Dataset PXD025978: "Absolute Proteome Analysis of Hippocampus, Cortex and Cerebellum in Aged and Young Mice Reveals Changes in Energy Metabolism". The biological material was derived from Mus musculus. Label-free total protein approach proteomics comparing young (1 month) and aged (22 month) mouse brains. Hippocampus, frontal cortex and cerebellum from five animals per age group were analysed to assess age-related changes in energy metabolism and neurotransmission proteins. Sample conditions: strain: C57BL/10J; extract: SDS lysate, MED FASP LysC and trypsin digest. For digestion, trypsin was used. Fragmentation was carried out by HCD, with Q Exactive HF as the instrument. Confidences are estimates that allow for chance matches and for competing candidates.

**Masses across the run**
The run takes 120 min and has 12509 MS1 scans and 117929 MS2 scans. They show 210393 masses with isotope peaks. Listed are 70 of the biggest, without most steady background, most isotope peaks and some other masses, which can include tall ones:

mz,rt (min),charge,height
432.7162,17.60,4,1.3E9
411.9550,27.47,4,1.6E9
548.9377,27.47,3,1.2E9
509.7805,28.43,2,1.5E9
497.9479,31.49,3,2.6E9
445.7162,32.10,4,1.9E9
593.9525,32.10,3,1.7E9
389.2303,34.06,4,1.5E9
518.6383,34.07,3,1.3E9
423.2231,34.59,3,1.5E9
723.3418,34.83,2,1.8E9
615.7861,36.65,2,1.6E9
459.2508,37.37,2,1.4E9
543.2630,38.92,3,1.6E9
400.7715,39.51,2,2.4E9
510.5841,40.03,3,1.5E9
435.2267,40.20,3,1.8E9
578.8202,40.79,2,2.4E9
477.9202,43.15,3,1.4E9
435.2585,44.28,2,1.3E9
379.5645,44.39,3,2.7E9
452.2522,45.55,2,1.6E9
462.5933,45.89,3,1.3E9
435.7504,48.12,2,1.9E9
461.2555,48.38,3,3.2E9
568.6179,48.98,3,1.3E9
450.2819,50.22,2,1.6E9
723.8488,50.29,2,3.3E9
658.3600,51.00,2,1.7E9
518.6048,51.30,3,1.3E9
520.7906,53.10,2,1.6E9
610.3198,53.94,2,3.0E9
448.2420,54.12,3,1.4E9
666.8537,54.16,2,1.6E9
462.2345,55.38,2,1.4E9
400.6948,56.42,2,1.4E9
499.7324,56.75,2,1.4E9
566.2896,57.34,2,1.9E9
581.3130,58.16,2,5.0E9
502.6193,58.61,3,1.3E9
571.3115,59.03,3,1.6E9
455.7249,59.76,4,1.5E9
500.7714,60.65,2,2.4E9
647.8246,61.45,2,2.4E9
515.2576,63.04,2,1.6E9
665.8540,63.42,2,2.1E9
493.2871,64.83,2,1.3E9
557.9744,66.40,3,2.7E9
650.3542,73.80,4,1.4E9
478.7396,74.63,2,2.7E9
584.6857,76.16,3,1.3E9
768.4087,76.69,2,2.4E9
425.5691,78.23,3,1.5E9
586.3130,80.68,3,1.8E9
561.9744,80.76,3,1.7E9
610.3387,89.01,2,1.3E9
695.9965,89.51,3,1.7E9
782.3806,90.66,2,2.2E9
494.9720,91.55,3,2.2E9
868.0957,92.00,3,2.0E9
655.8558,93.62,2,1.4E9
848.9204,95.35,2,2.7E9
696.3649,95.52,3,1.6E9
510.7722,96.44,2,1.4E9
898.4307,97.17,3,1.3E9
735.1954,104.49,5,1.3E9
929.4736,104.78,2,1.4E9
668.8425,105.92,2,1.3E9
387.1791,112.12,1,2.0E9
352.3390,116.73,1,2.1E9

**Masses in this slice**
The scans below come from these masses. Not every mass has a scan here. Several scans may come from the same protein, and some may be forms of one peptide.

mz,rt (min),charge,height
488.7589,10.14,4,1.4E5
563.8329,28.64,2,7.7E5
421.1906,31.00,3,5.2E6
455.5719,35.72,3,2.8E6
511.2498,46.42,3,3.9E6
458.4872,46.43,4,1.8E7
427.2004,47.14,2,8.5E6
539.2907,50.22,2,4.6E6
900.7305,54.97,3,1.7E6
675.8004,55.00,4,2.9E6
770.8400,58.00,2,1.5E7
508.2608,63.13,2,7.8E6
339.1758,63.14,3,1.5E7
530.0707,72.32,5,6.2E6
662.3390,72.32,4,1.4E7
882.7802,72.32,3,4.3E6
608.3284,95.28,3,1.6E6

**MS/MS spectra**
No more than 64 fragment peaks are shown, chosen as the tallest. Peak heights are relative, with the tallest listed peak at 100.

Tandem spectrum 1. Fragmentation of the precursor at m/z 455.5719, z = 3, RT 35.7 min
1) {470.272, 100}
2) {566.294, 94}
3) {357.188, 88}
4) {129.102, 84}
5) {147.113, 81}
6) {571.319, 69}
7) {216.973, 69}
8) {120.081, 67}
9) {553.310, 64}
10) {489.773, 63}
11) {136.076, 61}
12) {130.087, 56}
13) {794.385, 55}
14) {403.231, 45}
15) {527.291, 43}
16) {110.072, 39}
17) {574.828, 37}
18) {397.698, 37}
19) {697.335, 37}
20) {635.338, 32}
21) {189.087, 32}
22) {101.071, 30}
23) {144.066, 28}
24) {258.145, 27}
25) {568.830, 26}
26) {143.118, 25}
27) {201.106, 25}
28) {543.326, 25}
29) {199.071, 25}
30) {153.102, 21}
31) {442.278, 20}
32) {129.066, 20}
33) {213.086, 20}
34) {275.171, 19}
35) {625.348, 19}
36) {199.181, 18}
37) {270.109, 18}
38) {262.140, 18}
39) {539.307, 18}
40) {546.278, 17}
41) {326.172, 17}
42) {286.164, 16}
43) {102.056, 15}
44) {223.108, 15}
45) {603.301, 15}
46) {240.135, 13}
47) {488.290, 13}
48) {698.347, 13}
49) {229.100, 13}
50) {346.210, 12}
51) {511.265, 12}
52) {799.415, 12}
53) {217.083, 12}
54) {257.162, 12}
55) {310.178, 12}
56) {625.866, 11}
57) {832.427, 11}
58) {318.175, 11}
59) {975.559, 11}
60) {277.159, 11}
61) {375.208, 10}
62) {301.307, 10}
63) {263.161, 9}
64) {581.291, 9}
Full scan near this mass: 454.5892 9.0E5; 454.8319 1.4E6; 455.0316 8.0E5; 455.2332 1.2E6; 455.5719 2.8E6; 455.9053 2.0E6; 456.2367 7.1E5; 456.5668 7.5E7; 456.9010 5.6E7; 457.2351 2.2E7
Identified fragments:
y1 +K 147.11
y2 +Q 275.17
y3 +A 346.21
y4 +G 403.23
y5 +Y 566.29
y6 +M 697.34
y7 +P 794.39
y7(2+) 397.70
b3 +RAE 357.19
b4 +I 470.27
b5 +T 571.32
b5(2+) 286.16
b7 +PM 799.42
y1-18 129.10
y1-17 130.09
y2-18 257.16
y2-17 258.15
b5-18 553.31
b5-18(2+) 277.16
a4 442.28
a5 543.33
internal GA 129.07
internal PM-28 201.11
internal PM 229.10
imm(Q) 101.07
imm(E) 102.06
imm(Y) 136.08
Suggested sequence: RAEITPMYGAQK
Conf.: 99%
Protein: Growth hormone-inducible transmembrane protein (Ghitm, Q91VC9)

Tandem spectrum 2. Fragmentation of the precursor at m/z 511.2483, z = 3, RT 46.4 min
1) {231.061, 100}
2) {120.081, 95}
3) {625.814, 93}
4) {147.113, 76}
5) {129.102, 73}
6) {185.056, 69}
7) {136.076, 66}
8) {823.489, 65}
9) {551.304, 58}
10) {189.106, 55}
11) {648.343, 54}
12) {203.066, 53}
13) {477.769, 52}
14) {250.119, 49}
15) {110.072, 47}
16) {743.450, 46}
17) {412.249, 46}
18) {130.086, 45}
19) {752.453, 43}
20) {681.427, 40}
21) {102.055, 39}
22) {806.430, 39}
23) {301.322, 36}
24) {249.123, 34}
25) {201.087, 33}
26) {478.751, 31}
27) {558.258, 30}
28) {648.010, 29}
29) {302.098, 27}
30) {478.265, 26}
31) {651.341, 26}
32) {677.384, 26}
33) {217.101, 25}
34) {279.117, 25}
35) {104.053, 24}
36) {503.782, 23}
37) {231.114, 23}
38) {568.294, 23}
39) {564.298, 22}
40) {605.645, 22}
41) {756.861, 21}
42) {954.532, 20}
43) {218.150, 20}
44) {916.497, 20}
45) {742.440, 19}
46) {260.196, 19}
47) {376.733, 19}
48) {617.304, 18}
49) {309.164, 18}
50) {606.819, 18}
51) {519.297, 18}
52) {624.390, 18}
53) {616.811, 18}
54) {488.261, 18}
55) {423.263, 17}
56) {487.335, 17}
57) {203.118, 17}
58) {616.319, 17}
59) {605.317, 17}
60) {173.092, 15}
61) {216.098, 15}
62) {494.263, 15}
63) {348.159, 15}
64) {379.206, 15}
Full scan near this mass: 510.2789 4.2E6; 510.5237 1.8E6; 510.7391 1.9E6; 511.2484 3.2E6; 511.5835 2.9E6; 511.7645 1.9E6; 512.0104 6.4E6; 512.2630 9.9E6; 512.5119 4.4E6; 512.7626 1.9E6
Identified fragments:
y1 +K 147.11
y4 +ALR 487.34
y5 +H 624.39
y7 +AG 752.45
y7(2+) 376.73
y8 +A 823.49
y8(2+) 412.25
y9 +M 954.53
y9(2+) 477.77
y10(2+) +F 551.30
y12(2+) +AE 651.34
b2 +DD 231.06
b3 +A 302.10
y1-18 129.10
y1-17 130.09
y11-18(2+) 606.82
a2 203.07
internal AE-28 173.09
internal AE 201.09
internal FM 279.12
internal AEF 348.16
internal GHAL 379.21
imm(E) 102.06
imm(M) 104.05
imm(H) 110.07
imm(F) 120.08
Suggested sequence: DDAEFMAAGHALRK
Conf.: 99%
Protein: Protein ELFN1 (Elfn1, Q8C8T7)

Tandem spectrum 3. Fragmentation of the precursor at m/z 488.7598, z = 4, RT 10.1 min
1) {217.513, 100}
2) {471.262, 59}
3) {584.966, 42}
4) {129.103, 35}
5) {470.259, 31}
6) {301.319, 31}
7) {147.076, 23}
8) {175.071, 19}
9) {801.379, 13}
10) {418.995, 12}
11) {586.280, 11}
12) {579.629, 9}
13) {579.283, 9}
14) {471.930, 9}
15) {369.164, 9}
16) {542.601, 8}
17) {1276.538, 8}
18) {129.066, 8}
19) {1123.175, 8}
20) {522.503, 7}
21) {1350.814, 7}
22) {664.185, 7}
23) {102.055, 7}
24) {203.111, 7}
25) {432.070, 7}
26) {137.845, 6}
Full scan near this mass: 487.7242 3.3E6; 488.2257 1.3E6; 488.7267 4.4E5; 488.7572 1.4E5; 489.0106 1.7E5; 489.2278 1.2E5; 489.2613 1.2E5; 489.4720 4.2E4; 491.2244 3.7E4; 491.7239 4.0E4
Identified fragments: no assignments
Suggested sequence: none found

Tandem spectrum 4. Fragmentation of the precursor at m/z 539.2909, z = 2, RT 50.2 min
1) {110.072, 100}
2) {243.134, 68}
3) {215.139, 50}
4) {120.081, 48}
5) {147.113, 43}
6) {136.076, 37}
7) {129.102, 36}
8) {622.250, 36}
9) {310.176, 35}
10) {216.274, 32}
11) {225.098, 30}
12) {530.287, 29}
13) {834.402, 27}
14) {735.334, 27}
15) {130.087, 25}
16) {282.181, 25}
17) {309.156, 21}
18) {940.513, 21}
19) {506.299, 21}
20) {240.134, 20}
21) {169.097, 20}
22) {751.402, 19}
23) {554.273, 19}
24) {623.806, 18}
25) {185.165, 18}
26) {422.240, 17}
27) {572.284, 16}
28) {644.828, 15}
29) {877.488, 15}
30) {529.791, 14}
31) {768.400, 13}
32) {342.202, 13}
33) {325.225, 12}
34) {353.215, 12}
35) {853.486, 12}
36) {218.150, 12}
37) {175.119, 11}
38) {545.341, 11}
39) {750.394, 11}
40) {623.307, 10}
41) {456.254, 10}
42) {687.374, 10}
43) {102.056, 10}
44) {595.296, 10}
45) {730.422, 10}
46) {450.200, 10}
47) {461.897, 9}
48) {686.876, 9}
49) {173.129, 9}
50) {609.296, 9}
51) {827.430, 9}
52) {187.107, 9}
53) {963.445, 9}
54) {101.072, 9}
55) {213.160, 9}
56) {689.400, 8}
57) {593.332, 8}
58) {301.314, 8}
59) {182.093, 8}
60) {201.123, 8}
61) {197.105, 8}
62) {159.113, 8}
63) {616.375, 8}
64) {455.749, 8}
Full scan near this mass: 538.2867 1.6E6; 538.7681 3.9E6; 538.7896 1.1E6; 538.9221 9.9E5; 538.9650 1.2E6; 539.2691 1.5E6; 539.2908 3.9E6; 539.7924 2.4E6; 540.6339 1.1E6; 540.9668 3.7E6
Identified fragments:
y1 +K 147.11
y2 +Y 310.18
y4 +PV 506.30
y5 +S 593.33
y7 +FL 853.49
y8 +S 940.51
b2 +HS 225.10
b5 +FLS 572.28
b7 +PV 768.40
y1-18 129.10
y1-17 130.09
b5-18 554.27
b7-18 750.39
a2 197.11
precursor-18(2+) 530.29
imm(H) 110.07
imm(F) 120.08
imm(Y) 136.08
Suggested sequence: HSFLSPVYK
Conf.: 99%
Protein: Protein ELFN1 (Elfn1, Q8C8T7)

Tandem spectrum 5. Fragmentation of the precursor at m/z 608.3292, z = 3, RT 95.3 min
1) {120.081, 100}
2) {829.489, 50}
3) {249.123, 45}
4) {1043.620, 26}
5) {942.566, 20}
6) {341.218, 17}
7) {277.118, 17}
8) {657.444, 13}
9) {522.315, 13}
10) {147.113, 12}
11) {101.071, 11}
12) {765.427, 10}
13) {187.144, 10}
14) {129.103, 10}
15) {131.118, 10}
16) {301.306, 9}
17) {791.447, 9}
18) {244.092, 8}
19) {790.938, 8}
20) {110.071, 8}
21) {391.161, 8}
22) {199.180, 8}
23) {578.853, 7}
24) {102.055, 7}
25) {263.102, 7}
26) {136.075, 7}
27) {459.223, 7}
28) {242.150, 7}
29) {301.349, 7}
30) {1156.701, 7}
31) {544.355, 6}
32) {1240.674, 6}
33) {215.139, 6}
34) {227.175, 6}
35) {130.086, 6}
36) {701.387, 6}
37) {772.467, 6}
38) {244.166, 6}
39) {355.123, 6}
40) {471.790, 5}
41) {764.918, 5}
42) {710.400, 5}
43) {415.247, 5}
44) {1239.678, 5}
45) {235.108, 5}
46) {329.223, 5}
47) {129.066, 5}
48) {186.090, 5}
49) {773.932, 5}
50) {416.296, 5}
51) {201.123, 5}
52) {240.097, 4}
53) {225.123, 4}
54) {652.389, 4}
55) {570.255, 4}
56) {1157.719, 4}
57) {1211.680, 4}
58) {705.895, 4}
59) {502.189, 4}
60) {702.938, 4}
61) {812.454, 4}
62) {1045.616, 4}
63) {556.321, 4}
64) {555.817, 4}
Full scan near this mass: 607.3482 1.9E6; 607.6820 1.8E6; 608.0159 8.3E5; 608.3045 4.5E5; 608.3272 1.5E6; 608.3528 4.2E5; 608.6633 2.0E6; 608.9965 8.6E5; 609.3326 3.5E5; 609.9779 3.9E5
Identified fragments:
y1 +K 147.11
y3 +LR 416.30
y4 +Q 544.36
y5 +L 657.44
y5(2+) 329.22
y6 +D 772.47
y7 +G 829.49
y7(2+) 415.25
y8 +I 942.57
y8(2+) 471.79
y9 +T 1043.62
y9(2+) 522.32
y10 +L 1156.70
y10(2+) 578.85
y11(2+) +F 652.39
y13(2+) +QD 773.93
b2 +FE 277.12
y1-18 129.10
y1-17 130.09
y7-17 812.45
y12-17(2+) 701.39
y13-17(2+) 765.43
b4-18 502.19
a2 249.12
internal LT-28 187.14
internal LT 215.14
internal DF-28 235.11
internal LQ 242.15
internal QD 244.09
internal DF 263.10
internal QDF 391.16
imm(Q) 101.07
imm(E) 102.06
imm(F) 120.08
Suggested sequence: FEQDFLTIGDLQLRK
Conf.: 99%
Protein: Pantothenate kinase 2, mitochondrial (Pank2, Q7M753)

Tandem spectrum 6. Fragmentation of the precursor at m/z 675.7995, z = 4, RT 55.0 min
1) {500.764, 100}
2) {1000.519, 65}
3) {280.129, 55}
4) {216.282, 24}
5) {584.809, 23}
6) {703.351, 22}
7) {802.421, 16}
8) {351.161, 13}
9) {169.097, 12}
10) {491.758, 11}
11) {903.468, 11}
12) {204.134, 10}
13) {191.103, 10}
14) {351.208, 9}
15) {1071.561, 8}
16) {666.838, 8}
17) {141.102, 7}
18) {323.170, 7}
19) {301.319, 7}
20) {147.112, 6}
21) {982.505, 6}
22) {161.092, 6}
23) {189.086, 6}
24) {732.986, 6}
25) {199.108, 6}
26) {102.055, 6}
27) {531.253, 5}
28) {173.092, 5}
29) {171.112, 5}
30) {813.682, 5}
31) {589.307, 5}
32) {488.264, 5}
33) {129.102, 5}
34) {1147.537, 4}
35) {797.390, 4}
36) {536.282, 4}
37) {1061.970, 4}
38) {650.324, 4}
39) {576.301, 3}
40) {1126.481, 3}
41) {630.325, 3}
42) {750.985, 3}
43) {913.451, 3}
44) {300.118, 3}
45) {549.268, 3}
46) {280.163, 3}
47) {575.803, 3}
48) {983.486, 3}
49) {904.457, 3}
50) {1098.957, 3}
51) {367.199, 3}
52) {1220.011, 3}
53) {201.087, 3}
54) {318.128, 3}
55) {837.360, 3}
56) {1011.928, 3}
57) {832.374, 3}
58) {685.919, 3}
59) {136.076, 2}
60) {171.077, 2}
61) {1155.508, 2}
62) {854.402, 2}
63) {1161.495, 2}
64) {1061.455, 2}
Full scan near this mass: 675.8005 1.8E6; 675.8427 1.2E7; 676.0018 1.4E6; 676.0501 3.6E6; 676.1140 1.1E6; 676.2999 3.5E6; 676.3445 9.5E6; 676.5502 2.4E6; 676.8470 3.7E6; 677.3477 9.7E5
Identified fragments:
y2 +TA 191.10
y8 837.36
y11(2+) +LAR 589.31
b2 +TS 189.09
b3 +E 318.13
b20(2+) 1098.96
b20(3+) 732.99
b21(2+) +I 1155.51
b22(2+) +E 1220.01
b22(3+) 813.68
y2-18 173.09
b2-18 171.08
b3-18 300.12
a2 161.09
imm(E) 102.06
imm(Y) 136.08
Suggested sequence: TSEVNCYRCGESGHLARECTIEATA
Conf.: 90%
Protein: CCHC-type zinc finger nucleic acid binding protein (Cnbp, P53996)

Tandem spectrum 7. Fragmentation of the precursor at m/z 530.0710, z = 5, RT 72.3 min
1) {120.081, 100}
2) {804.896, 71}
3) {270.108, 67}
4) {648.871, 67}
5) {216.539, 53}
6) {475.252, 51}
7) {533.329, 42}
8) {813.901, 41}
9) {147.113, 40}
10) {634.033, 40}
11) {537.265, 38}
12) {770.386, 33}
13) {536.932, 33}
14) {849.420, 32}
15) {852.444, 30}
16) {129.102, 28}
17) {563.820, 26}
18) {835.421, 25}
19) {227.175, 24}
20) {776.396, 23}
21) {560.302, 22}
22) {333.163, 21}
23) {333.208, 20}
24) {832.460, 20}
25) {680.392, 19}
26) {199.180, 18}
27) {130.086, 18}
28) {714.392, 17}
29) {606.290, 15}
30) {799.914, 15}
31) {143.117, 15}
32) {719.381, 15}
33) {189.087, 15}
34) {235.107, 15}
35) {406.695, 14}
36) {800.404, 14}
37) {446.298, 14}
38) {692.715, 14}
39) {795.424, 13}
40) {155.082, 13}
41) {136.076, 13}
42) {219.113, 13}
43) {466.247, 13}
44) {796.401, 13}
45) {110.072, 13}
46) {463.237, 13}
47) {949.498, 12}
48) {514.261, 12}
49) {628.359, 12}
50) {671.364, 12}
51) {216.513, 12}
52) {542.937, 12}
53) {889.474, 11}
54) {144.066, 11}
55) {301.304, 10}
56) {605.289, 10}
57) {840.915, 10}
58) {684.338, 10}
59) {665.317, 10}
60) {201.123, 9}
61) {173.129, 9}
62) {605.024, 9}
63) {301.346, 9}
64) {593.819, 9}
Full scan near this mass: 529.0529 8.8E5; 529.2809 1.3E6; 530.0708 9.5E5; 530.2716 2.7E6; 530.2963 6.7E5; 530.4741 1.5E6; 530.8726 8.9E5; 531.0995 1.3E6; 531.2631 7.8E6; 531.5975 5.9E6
Identified fragments:
y1 +K 147.11
y4 +LSV 446.30
y5 +S 533.33
y6 +F 680.39
y7 +D 795.42
y8 +G 852.44
y9 +P 949.50
y9(2+) 475.25
y15(2+) 804.90
y15(3+) 536.93
b6 665.32
b6(2+) 333.16
b7(2+) +F 406.70
b8(2+) +L 463.24
b13(2+) 770.39
b14(2+) +S 813.90
b14(3+) 542.94
b15(2+) +A 849.42
y1-18 129.10
y1-17 130.09
y8-17 835.42
y9-18(2+) 466.25
b15-17(2+) 840.92
internal PG 155.08
internal SL-28 173.13
internal LI-28 199.18
internal SL 201.12
internal AF 219.11
internal LI 227.18
internal FS 235.11
internal PGD 270.11
imm(H) 110.07
imm(F) 120.08
y15(3+) isotope 537.27
Suggested sequence: QRHDGAFLIRESESAPGDFSLSVK
Conf.: 99%
Protein: Growth factor receptor-bound protein 2 (Grb2, Q60631)

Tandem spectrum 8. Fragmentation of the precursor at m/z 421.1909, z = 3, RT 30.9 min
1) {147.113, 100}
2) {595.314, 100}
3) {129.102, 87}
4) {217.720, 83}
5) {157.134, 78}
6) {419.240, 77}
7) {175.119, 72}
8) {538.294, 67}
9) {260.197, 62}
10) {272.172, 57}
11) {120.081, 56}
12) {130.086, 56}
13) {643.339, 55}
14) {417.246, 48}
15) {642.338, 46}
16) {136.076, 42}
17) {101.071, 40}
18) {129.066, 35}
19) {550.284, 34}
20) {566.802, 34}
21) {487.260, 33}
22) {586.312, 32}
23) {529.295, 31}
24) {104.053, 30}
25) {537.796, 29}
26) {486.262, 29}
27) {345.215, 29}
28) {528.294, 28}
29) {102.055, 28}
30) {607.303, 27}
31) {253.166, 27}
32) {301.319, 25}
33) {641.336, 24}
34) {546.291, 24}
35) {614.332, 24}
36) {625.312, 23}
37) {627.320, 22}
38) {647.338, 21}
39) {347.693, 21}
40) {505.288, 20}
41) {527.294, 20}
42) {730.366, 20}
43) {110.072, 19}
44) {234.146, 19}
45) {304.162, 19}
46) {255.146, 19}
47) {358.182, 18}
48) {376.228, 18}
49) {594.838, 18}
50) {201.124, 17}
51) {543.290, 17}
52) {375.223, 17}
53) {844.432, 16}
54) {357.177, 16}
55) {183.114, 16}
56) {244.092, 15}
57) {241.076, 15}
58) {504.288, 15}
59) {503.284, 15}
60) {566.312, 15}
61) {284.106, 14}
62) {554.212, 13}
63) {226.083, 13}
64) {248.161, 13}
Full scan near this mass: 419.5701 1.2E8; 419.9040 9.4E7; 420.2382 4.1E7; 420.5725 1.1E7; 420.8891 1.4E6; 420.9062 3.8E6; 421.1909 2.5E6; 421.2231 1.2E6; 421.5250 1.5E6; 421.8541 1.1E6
Identified fragments:
y1 +R 175.12
y2 +P 272.17
y3 +F 419.24
y4 +M 550.28
y5 +G 607.30
b2 +GA 129.07
b6 554.21
y2-17 255.15
a2 101.07
imm(M) 104.05
imm(H) 110.07
imm(F) 120.08
Suggested sequence: GACHGQTGMFPR
Conf.: 99%
Protein: Growth factor receptor-bound protein 2 (Grb2, Q60631)

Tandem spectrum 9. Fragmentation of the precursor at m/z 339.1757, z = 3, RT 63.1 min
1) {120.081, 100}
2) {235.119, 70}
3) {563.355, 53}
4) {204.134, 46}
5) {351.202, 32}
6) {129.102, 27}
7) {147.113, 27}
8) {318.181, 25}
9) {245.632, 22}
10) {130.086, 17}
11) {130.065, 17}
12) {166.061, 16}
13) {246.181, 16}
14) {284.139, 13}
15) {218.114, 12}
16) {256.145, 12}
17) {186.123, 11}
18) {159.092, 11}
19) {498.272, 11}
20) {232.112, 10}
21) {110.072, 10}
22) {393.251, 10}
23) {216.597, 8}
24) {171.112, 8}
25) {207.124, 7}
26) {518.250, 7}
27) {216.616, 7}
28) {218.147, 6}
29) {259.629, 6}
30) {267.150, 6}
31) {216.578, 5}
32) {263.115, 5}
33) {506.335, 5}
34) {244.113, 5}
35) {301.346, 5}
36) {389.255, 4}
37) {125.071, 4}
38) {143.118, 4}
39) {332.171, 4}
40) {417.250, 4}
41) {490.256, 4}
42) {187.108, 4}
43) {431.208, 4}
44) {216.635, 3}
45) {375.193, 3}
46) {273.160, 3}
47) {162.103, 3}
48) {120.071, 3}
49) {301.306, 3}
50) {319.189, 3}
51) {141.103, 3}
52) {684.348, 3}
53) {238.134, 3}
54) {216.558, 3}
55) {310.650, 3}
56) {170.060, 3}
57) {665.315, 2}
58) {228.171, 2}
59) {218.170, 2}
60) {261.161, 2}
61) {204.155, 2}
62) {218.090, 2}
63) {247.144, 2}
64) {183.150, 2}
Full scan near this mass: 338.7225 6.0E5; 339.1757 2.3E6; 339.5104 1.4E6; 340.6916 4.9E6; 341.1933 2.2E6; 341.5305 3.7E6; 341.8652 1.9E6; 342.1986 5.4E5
Identified fragments:
y1 +K 147.11
y2 +G 204.13
y3 +F 351.20
y4 +F 498.27
y5 +W 684.35
b2 +PH 235.12
b3 +P 332.17
b4 +W 518.25
b4(2+) 259.63
b5 +F 665.32
y1-18 129.10
y1-17 130.09
y2-18 186.12
y2-17 187.11
a2 207.12
a4 490.26
internal PW-28 256.15
internal PW 284.14
internal PWF 431.21
imm(H) 110.07
imm(F) 120.08
imm(W) 159.09
Suggested sequence: PHPWFFGK
Conf.: 99%
Protein: Growth factor receptor-bound protein 2 (Grb2, Q60631)

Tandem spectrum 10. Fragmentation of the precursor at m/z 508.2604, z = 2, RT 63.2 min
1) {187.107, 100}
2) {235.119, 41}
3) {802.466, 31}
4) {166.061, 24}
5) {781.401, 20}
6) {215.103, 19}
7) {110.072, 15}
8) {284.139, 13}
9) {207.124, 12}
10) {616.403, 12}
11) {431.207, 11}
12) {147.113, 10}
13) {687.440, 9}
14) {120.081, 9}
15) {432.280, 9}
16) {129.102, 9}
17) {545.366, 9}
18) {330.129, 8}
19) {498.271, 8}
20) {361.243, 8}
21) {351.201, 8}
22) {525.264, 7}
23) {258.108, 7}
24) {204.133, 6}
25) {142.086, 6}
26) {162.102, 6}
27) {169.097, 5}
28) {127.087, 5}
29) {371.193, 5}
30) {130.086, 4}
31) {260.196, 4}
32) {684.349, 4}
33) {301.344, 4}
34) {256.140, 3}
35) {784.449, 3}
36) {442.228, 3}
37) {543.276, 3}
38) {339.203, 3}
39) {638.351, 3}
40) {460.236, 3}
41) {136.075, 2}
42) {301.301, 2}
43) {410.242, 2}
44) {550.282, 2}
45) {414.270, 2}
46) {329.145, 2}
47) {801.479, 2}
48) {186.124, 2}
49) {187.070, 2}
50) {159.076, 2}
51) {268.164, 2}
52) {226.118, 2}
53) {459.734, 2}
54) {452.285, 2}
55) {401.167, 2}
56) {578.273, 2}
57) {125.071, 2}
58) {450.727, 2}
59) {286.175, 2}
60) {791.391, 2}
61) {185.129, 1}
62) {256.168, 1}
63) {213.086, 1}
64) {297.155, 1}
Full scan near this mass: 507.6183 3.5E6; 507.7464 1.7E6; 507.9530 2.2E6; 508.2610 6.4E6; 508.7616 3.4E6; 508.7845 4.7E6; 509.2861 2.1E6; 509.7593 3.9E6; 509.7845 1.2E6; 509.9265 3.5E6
The same neutral mass as scan 9, at another charge and at about the same time. Shared peaks include scan 9's b2, y1, y2, y3, y4 and y5.
Identified fragments:
y1 +K 147.11
y2 +G 204.13
y3 +F 351.20
y4 +F 498.27
y5 +W 684.35
y6 +P 781.40
y7(2+) +H 459.73
b2 +PH 235.12
y1-18 129.10
y1-17 130.09
y2-18 186.12
y2-17 187.11
a2 207.12
internal PW 284.14
internal PWF 431.21
internal PWFF 578.27
imm(H) 110.07
imm(F) 120.08
Suggested sequence: PHPWFFGK
Conf.: 99%
Protein: Growth factor receptor-bound protein 2 (Grb2, Q60631)

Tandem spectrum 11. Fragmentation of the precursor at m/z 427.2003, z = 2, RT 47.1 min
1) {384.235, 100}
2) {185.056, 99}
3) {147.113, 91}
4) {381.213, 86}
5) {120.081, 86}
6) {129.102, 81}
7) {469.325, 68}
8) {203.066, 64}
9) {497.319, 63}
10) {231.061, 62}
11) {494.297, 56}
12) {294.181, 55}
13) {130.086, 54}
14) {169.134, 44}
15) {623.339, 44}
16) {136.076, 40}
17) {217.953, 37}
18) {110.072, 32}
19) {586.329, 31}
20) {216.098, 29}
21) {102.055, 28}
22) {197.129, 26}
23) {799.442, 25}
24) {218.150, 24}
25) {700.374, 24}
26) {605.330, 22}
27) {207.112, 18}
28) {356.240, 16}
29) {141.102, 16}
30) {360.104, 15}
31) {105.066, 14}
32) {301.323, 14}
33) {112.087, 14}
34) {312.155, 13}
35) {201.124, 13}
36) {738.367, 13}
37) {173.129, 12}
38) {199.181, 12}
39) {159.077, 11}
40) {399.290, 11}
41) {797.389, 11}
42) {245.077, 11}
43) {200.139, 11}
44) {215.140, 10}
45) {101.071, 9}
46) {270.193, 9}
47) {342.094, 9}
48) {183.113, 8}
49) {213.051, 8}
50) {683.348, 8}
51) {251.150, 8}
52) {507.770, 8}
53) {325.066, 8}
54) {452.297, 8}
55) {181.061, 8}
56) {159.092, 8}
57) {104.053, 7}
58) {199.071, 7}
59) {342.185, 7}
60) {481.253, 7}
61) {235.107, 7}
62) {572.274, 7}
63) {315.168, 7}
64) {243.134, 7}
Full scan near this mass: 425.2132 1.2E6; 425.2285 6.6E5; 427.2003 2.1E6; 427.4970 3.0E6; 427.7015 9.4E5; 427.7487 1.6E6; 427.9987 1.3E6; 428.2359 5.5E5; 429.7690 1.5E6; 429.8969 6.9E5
Identified fragments:
y1 +K 147.11
y2 +F 294.18
y3 +S 381.21
y4 +L 494.30
y5 +E 623.34
y6 +D 738.37
b2 +DD 231.06
b3 +E 360.10
y1-18 129.10
y1-17 130.09
y5-18 605.33
b2-18 213.05
b3-18 342.09
a2 203.07
imm(E) 102.06
imm(F) 120.08
Suggested sequence: DDELSFK
Conf.: 95%
Protein: Growth factor receptor-bound protein 2 (Grb2, Q60631) (or a close relative)

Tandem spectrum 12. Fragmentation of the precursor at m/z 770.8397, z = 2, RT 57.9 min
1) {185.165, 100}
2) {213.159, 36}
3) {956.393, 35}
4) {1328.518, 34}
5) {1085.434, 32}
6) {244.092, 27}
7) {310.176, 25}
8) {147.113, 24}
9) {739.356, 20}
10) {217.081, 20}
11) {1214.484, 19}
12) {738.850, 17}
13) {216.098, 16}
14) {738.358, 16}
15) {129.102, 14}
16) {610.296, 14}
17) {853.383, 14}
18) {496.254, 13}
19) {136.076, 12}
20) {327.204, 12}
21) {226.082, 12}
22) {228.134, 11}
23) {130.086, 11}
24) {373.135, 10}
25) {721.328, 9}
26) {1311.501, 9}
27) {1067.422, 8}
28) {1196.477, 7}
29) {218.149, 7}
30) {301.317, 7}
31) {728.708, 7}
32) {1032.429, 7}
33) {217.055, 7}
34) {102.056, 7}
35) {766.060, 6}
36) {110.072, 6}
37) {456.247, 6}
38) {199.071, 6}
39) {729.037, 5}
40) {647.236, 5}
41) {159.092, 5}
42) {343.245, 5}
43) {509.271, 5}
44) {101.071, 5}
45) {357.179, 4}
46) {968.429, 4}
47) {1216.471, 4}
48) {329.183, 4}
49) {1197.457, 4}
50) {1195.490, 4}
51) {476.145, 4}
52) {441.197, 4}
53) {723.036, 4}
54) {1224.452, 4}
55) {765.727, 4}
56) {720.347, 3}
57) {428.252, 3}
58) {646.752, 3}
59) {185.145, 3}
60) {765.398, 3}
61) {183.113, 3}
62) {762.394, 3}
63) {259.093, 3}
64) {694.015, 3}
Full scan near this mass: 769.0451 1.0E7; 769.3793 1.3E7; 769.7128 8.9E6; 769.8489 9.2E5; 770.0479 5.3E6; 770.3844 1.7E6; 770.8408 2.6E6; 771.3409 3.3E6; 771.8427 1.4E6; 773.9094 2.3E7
Identified fragments:
y1 +K 147.11
y2 +Y 310.18
y3 +W 496.25
y4 +N 610.30
y5 +Q 738.36
y6 +D 853.38
y7 +C 956.39
y8 +E 1085.43
y9 +E 1214.48
y10 +N 1328.52
b2 +VL 213.16
b3 +N 327.20
b4 +E 456.25
y1-18 129.10
y1-17 130.09
y5-17 721.33
y8-18 1067.42
y9-18 1196.48
y9-17 1197.46
y10-17 1311.50
a2 185.17
a4 428.25
internal NE-28 216.10
internal NE-18 226.08
internal LN 228.13
internal NE 244.09
internal EE 259.09
internal LNE 357.18
internal NEE 373.14
internal NEEC 476.15
imm(Q) 101.07
imm(E) 102.06
imm(Y) 136.08
imm(W) 159.09
Suggested sequence: VLNEECDQNWYK
Conf.: 99%
Protein: Growth factor receptor-bound protein 2 (Grb2, Q60631)

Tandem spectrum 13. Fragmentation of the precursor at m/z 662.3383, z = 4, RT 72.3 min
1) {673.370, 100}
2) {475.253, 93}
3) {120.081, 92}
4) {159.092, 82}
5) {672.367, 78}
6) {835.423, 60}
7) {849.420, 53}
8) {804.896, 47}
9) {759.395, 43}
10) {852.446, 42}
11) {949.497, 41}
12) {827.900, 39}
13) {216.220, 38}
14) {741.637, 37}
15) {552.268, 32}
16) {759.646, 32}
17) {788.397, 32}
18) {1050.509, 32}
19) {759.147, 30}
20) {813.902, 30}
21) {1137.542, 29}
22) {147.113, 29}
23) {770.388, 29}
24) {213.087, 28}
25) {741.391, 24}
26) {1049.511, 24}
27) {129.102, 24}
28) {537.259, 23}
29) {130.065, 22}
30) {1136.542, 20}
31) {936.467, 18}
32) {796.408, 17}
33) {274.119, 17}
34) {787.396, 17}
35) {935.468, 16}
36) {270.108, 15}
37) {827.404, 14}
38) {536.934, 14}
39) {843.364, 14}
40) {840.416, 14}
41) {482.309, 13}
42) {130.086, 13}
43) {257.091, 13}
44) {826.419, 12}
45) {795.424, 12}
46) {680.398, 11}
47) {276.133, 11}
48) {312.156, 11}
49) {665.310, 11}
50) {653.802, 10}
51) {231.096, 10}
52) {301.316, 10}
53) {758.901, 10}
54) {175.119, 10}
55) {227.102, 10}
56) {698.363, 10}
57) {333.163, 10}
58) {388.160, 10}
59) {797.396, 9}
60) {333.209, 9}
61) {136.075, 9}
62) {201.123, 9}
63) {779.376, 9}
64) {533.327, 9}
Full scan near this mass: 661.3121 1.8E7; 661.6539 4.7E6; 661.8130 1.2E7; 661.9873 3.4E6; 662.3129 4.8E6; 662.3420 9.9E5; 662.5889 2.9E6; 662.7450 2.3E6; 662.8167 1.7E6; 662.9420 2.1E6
Same neutral mass as scan 7, in a different charge state and at about the same time. Shared peaks include scan 7's y5, y6, y7, y8, y9, y9(2+), y15(2+) and y15(3+).
Identified fragments:
y1 +K 147.11
y5 533.33
y6 +F 680.40
y7 +D 795.42
y8 +G 852.45
y9 +P 949.50
y9(2+) 475.25
y15(2+) 804.90
y15(3+) 536.93
b6 665.31
b6(2+) 333.16
b13(2+) 770.39
b14(2+) +S 813.90
b15(2+) +A 849.42
y1-18 129.10
y1-17 130.09
y8-17 835.42
b15-18(2+) 840.42
internal PGD 270.11
internal GAF 276.13
imm(F) 120.08
Suggested sequence: QRHDGAFLIRESESAPGDFSLSVK
Conf.: 99%
Protein: Growth factor receptor-bound protein 2 (Grb2, Q60631)

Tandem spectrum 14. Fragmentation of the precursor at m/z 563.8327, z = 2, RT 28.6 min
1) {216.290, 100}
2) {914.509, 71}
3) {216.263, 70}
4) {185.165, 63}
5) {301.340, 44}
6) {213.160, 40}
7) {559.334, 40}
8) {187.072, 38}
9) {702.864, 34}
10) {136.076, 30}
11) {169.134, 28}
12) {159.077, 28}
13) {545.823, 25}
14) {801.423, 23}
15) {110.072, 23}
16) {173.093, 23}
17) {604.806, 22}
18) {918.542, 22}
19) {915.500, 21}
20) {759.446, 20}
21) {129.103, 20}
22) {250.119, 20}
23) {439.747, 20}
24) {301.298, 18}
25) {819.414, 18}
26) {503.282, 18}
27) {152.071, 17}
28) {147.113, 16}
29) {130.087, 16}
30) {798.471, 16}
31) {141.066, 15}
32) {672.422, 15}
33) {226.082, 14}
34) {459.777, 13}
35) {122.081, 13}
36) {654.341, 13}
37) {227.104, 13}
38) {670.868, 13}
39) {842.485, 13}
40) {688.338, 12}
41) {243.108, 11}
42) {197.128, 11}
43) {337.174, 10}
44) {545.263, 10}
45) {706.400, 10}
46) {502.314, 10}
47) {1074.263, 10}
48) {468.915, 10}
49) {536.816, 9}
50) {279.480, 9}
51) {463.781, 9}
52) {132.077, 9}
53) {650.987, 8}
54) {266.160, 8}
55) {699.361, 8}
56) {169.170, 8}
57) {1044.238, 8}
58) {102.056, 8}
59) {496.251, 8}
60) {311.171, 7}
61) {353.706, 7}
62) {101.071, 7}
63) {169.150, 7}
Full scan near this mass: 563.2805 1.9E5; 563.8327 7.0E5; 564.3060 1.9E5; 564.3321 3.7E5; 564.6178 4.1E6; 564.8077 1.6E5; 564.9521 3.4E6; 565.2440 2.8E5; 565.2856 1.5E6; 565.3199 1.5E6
Identified fragments: no assignments
Suggested sequence: no confident match

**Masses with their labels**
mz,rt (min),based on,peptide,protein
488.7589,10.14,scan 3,unassigned,-
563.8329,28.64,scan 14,unassigned,-
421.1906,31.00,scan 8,GACHGQTGMFPR,Grb2
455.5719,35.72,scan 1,RAEITPMYGAQK,Ghitm
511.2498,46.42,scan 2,DDAEFMAAGHALRK,Elfn1
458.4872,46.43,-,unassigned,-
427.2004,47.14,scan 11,DDELSFK,Grb2 (or a close relative)
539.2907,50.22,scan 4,HSFLSPVYK,Elfn1
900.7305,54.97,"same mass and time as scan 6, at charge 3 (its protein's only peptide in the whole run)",TSEVNCYRCGESGHLARECTIEATA,Cnbp (rests on one peptide)
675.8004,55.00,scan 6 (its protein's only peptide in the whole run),TSEVNCYRCGESGHLARECTIEATA,Cnbp (rests on one peptide)
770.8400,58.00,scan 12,VLNEECDQNWYK,Grb2
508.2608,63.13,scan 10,PHPWFFGK,Grb2
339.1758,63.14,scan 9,PHPWFFGK,Grb2
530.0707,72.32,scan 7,QRHDGAFLIRESESAPGDFSLSVK,Grb2
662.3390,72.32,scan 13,QRHDGAFLIRESESAPGDFSLSVK,Grb2
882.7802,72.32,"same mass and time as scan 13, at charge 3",QRHDGAFLIRESESAPGDFSLSVK,Grb2
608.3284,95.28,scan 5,FEQDFLTIGDLQLRK,Pank2

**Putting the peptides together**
- Scans 2 and 4: 2 peptides of Protein ELFN1 (Elfn1, Q8C8T7). These scans cover residues 608-616 and 789-802 of its 828 residues.
- Scans 7, 8, 9, 10, 11, 12 and 13: 5 peptides of Growth factor receptor-bound protein 2 (Grb2, Q60631). These scans cover residues 14-20, 27-38, 57-64, 77-100 and 196-207 of its 217 residues. 1 of the peptides could also come from a close relative.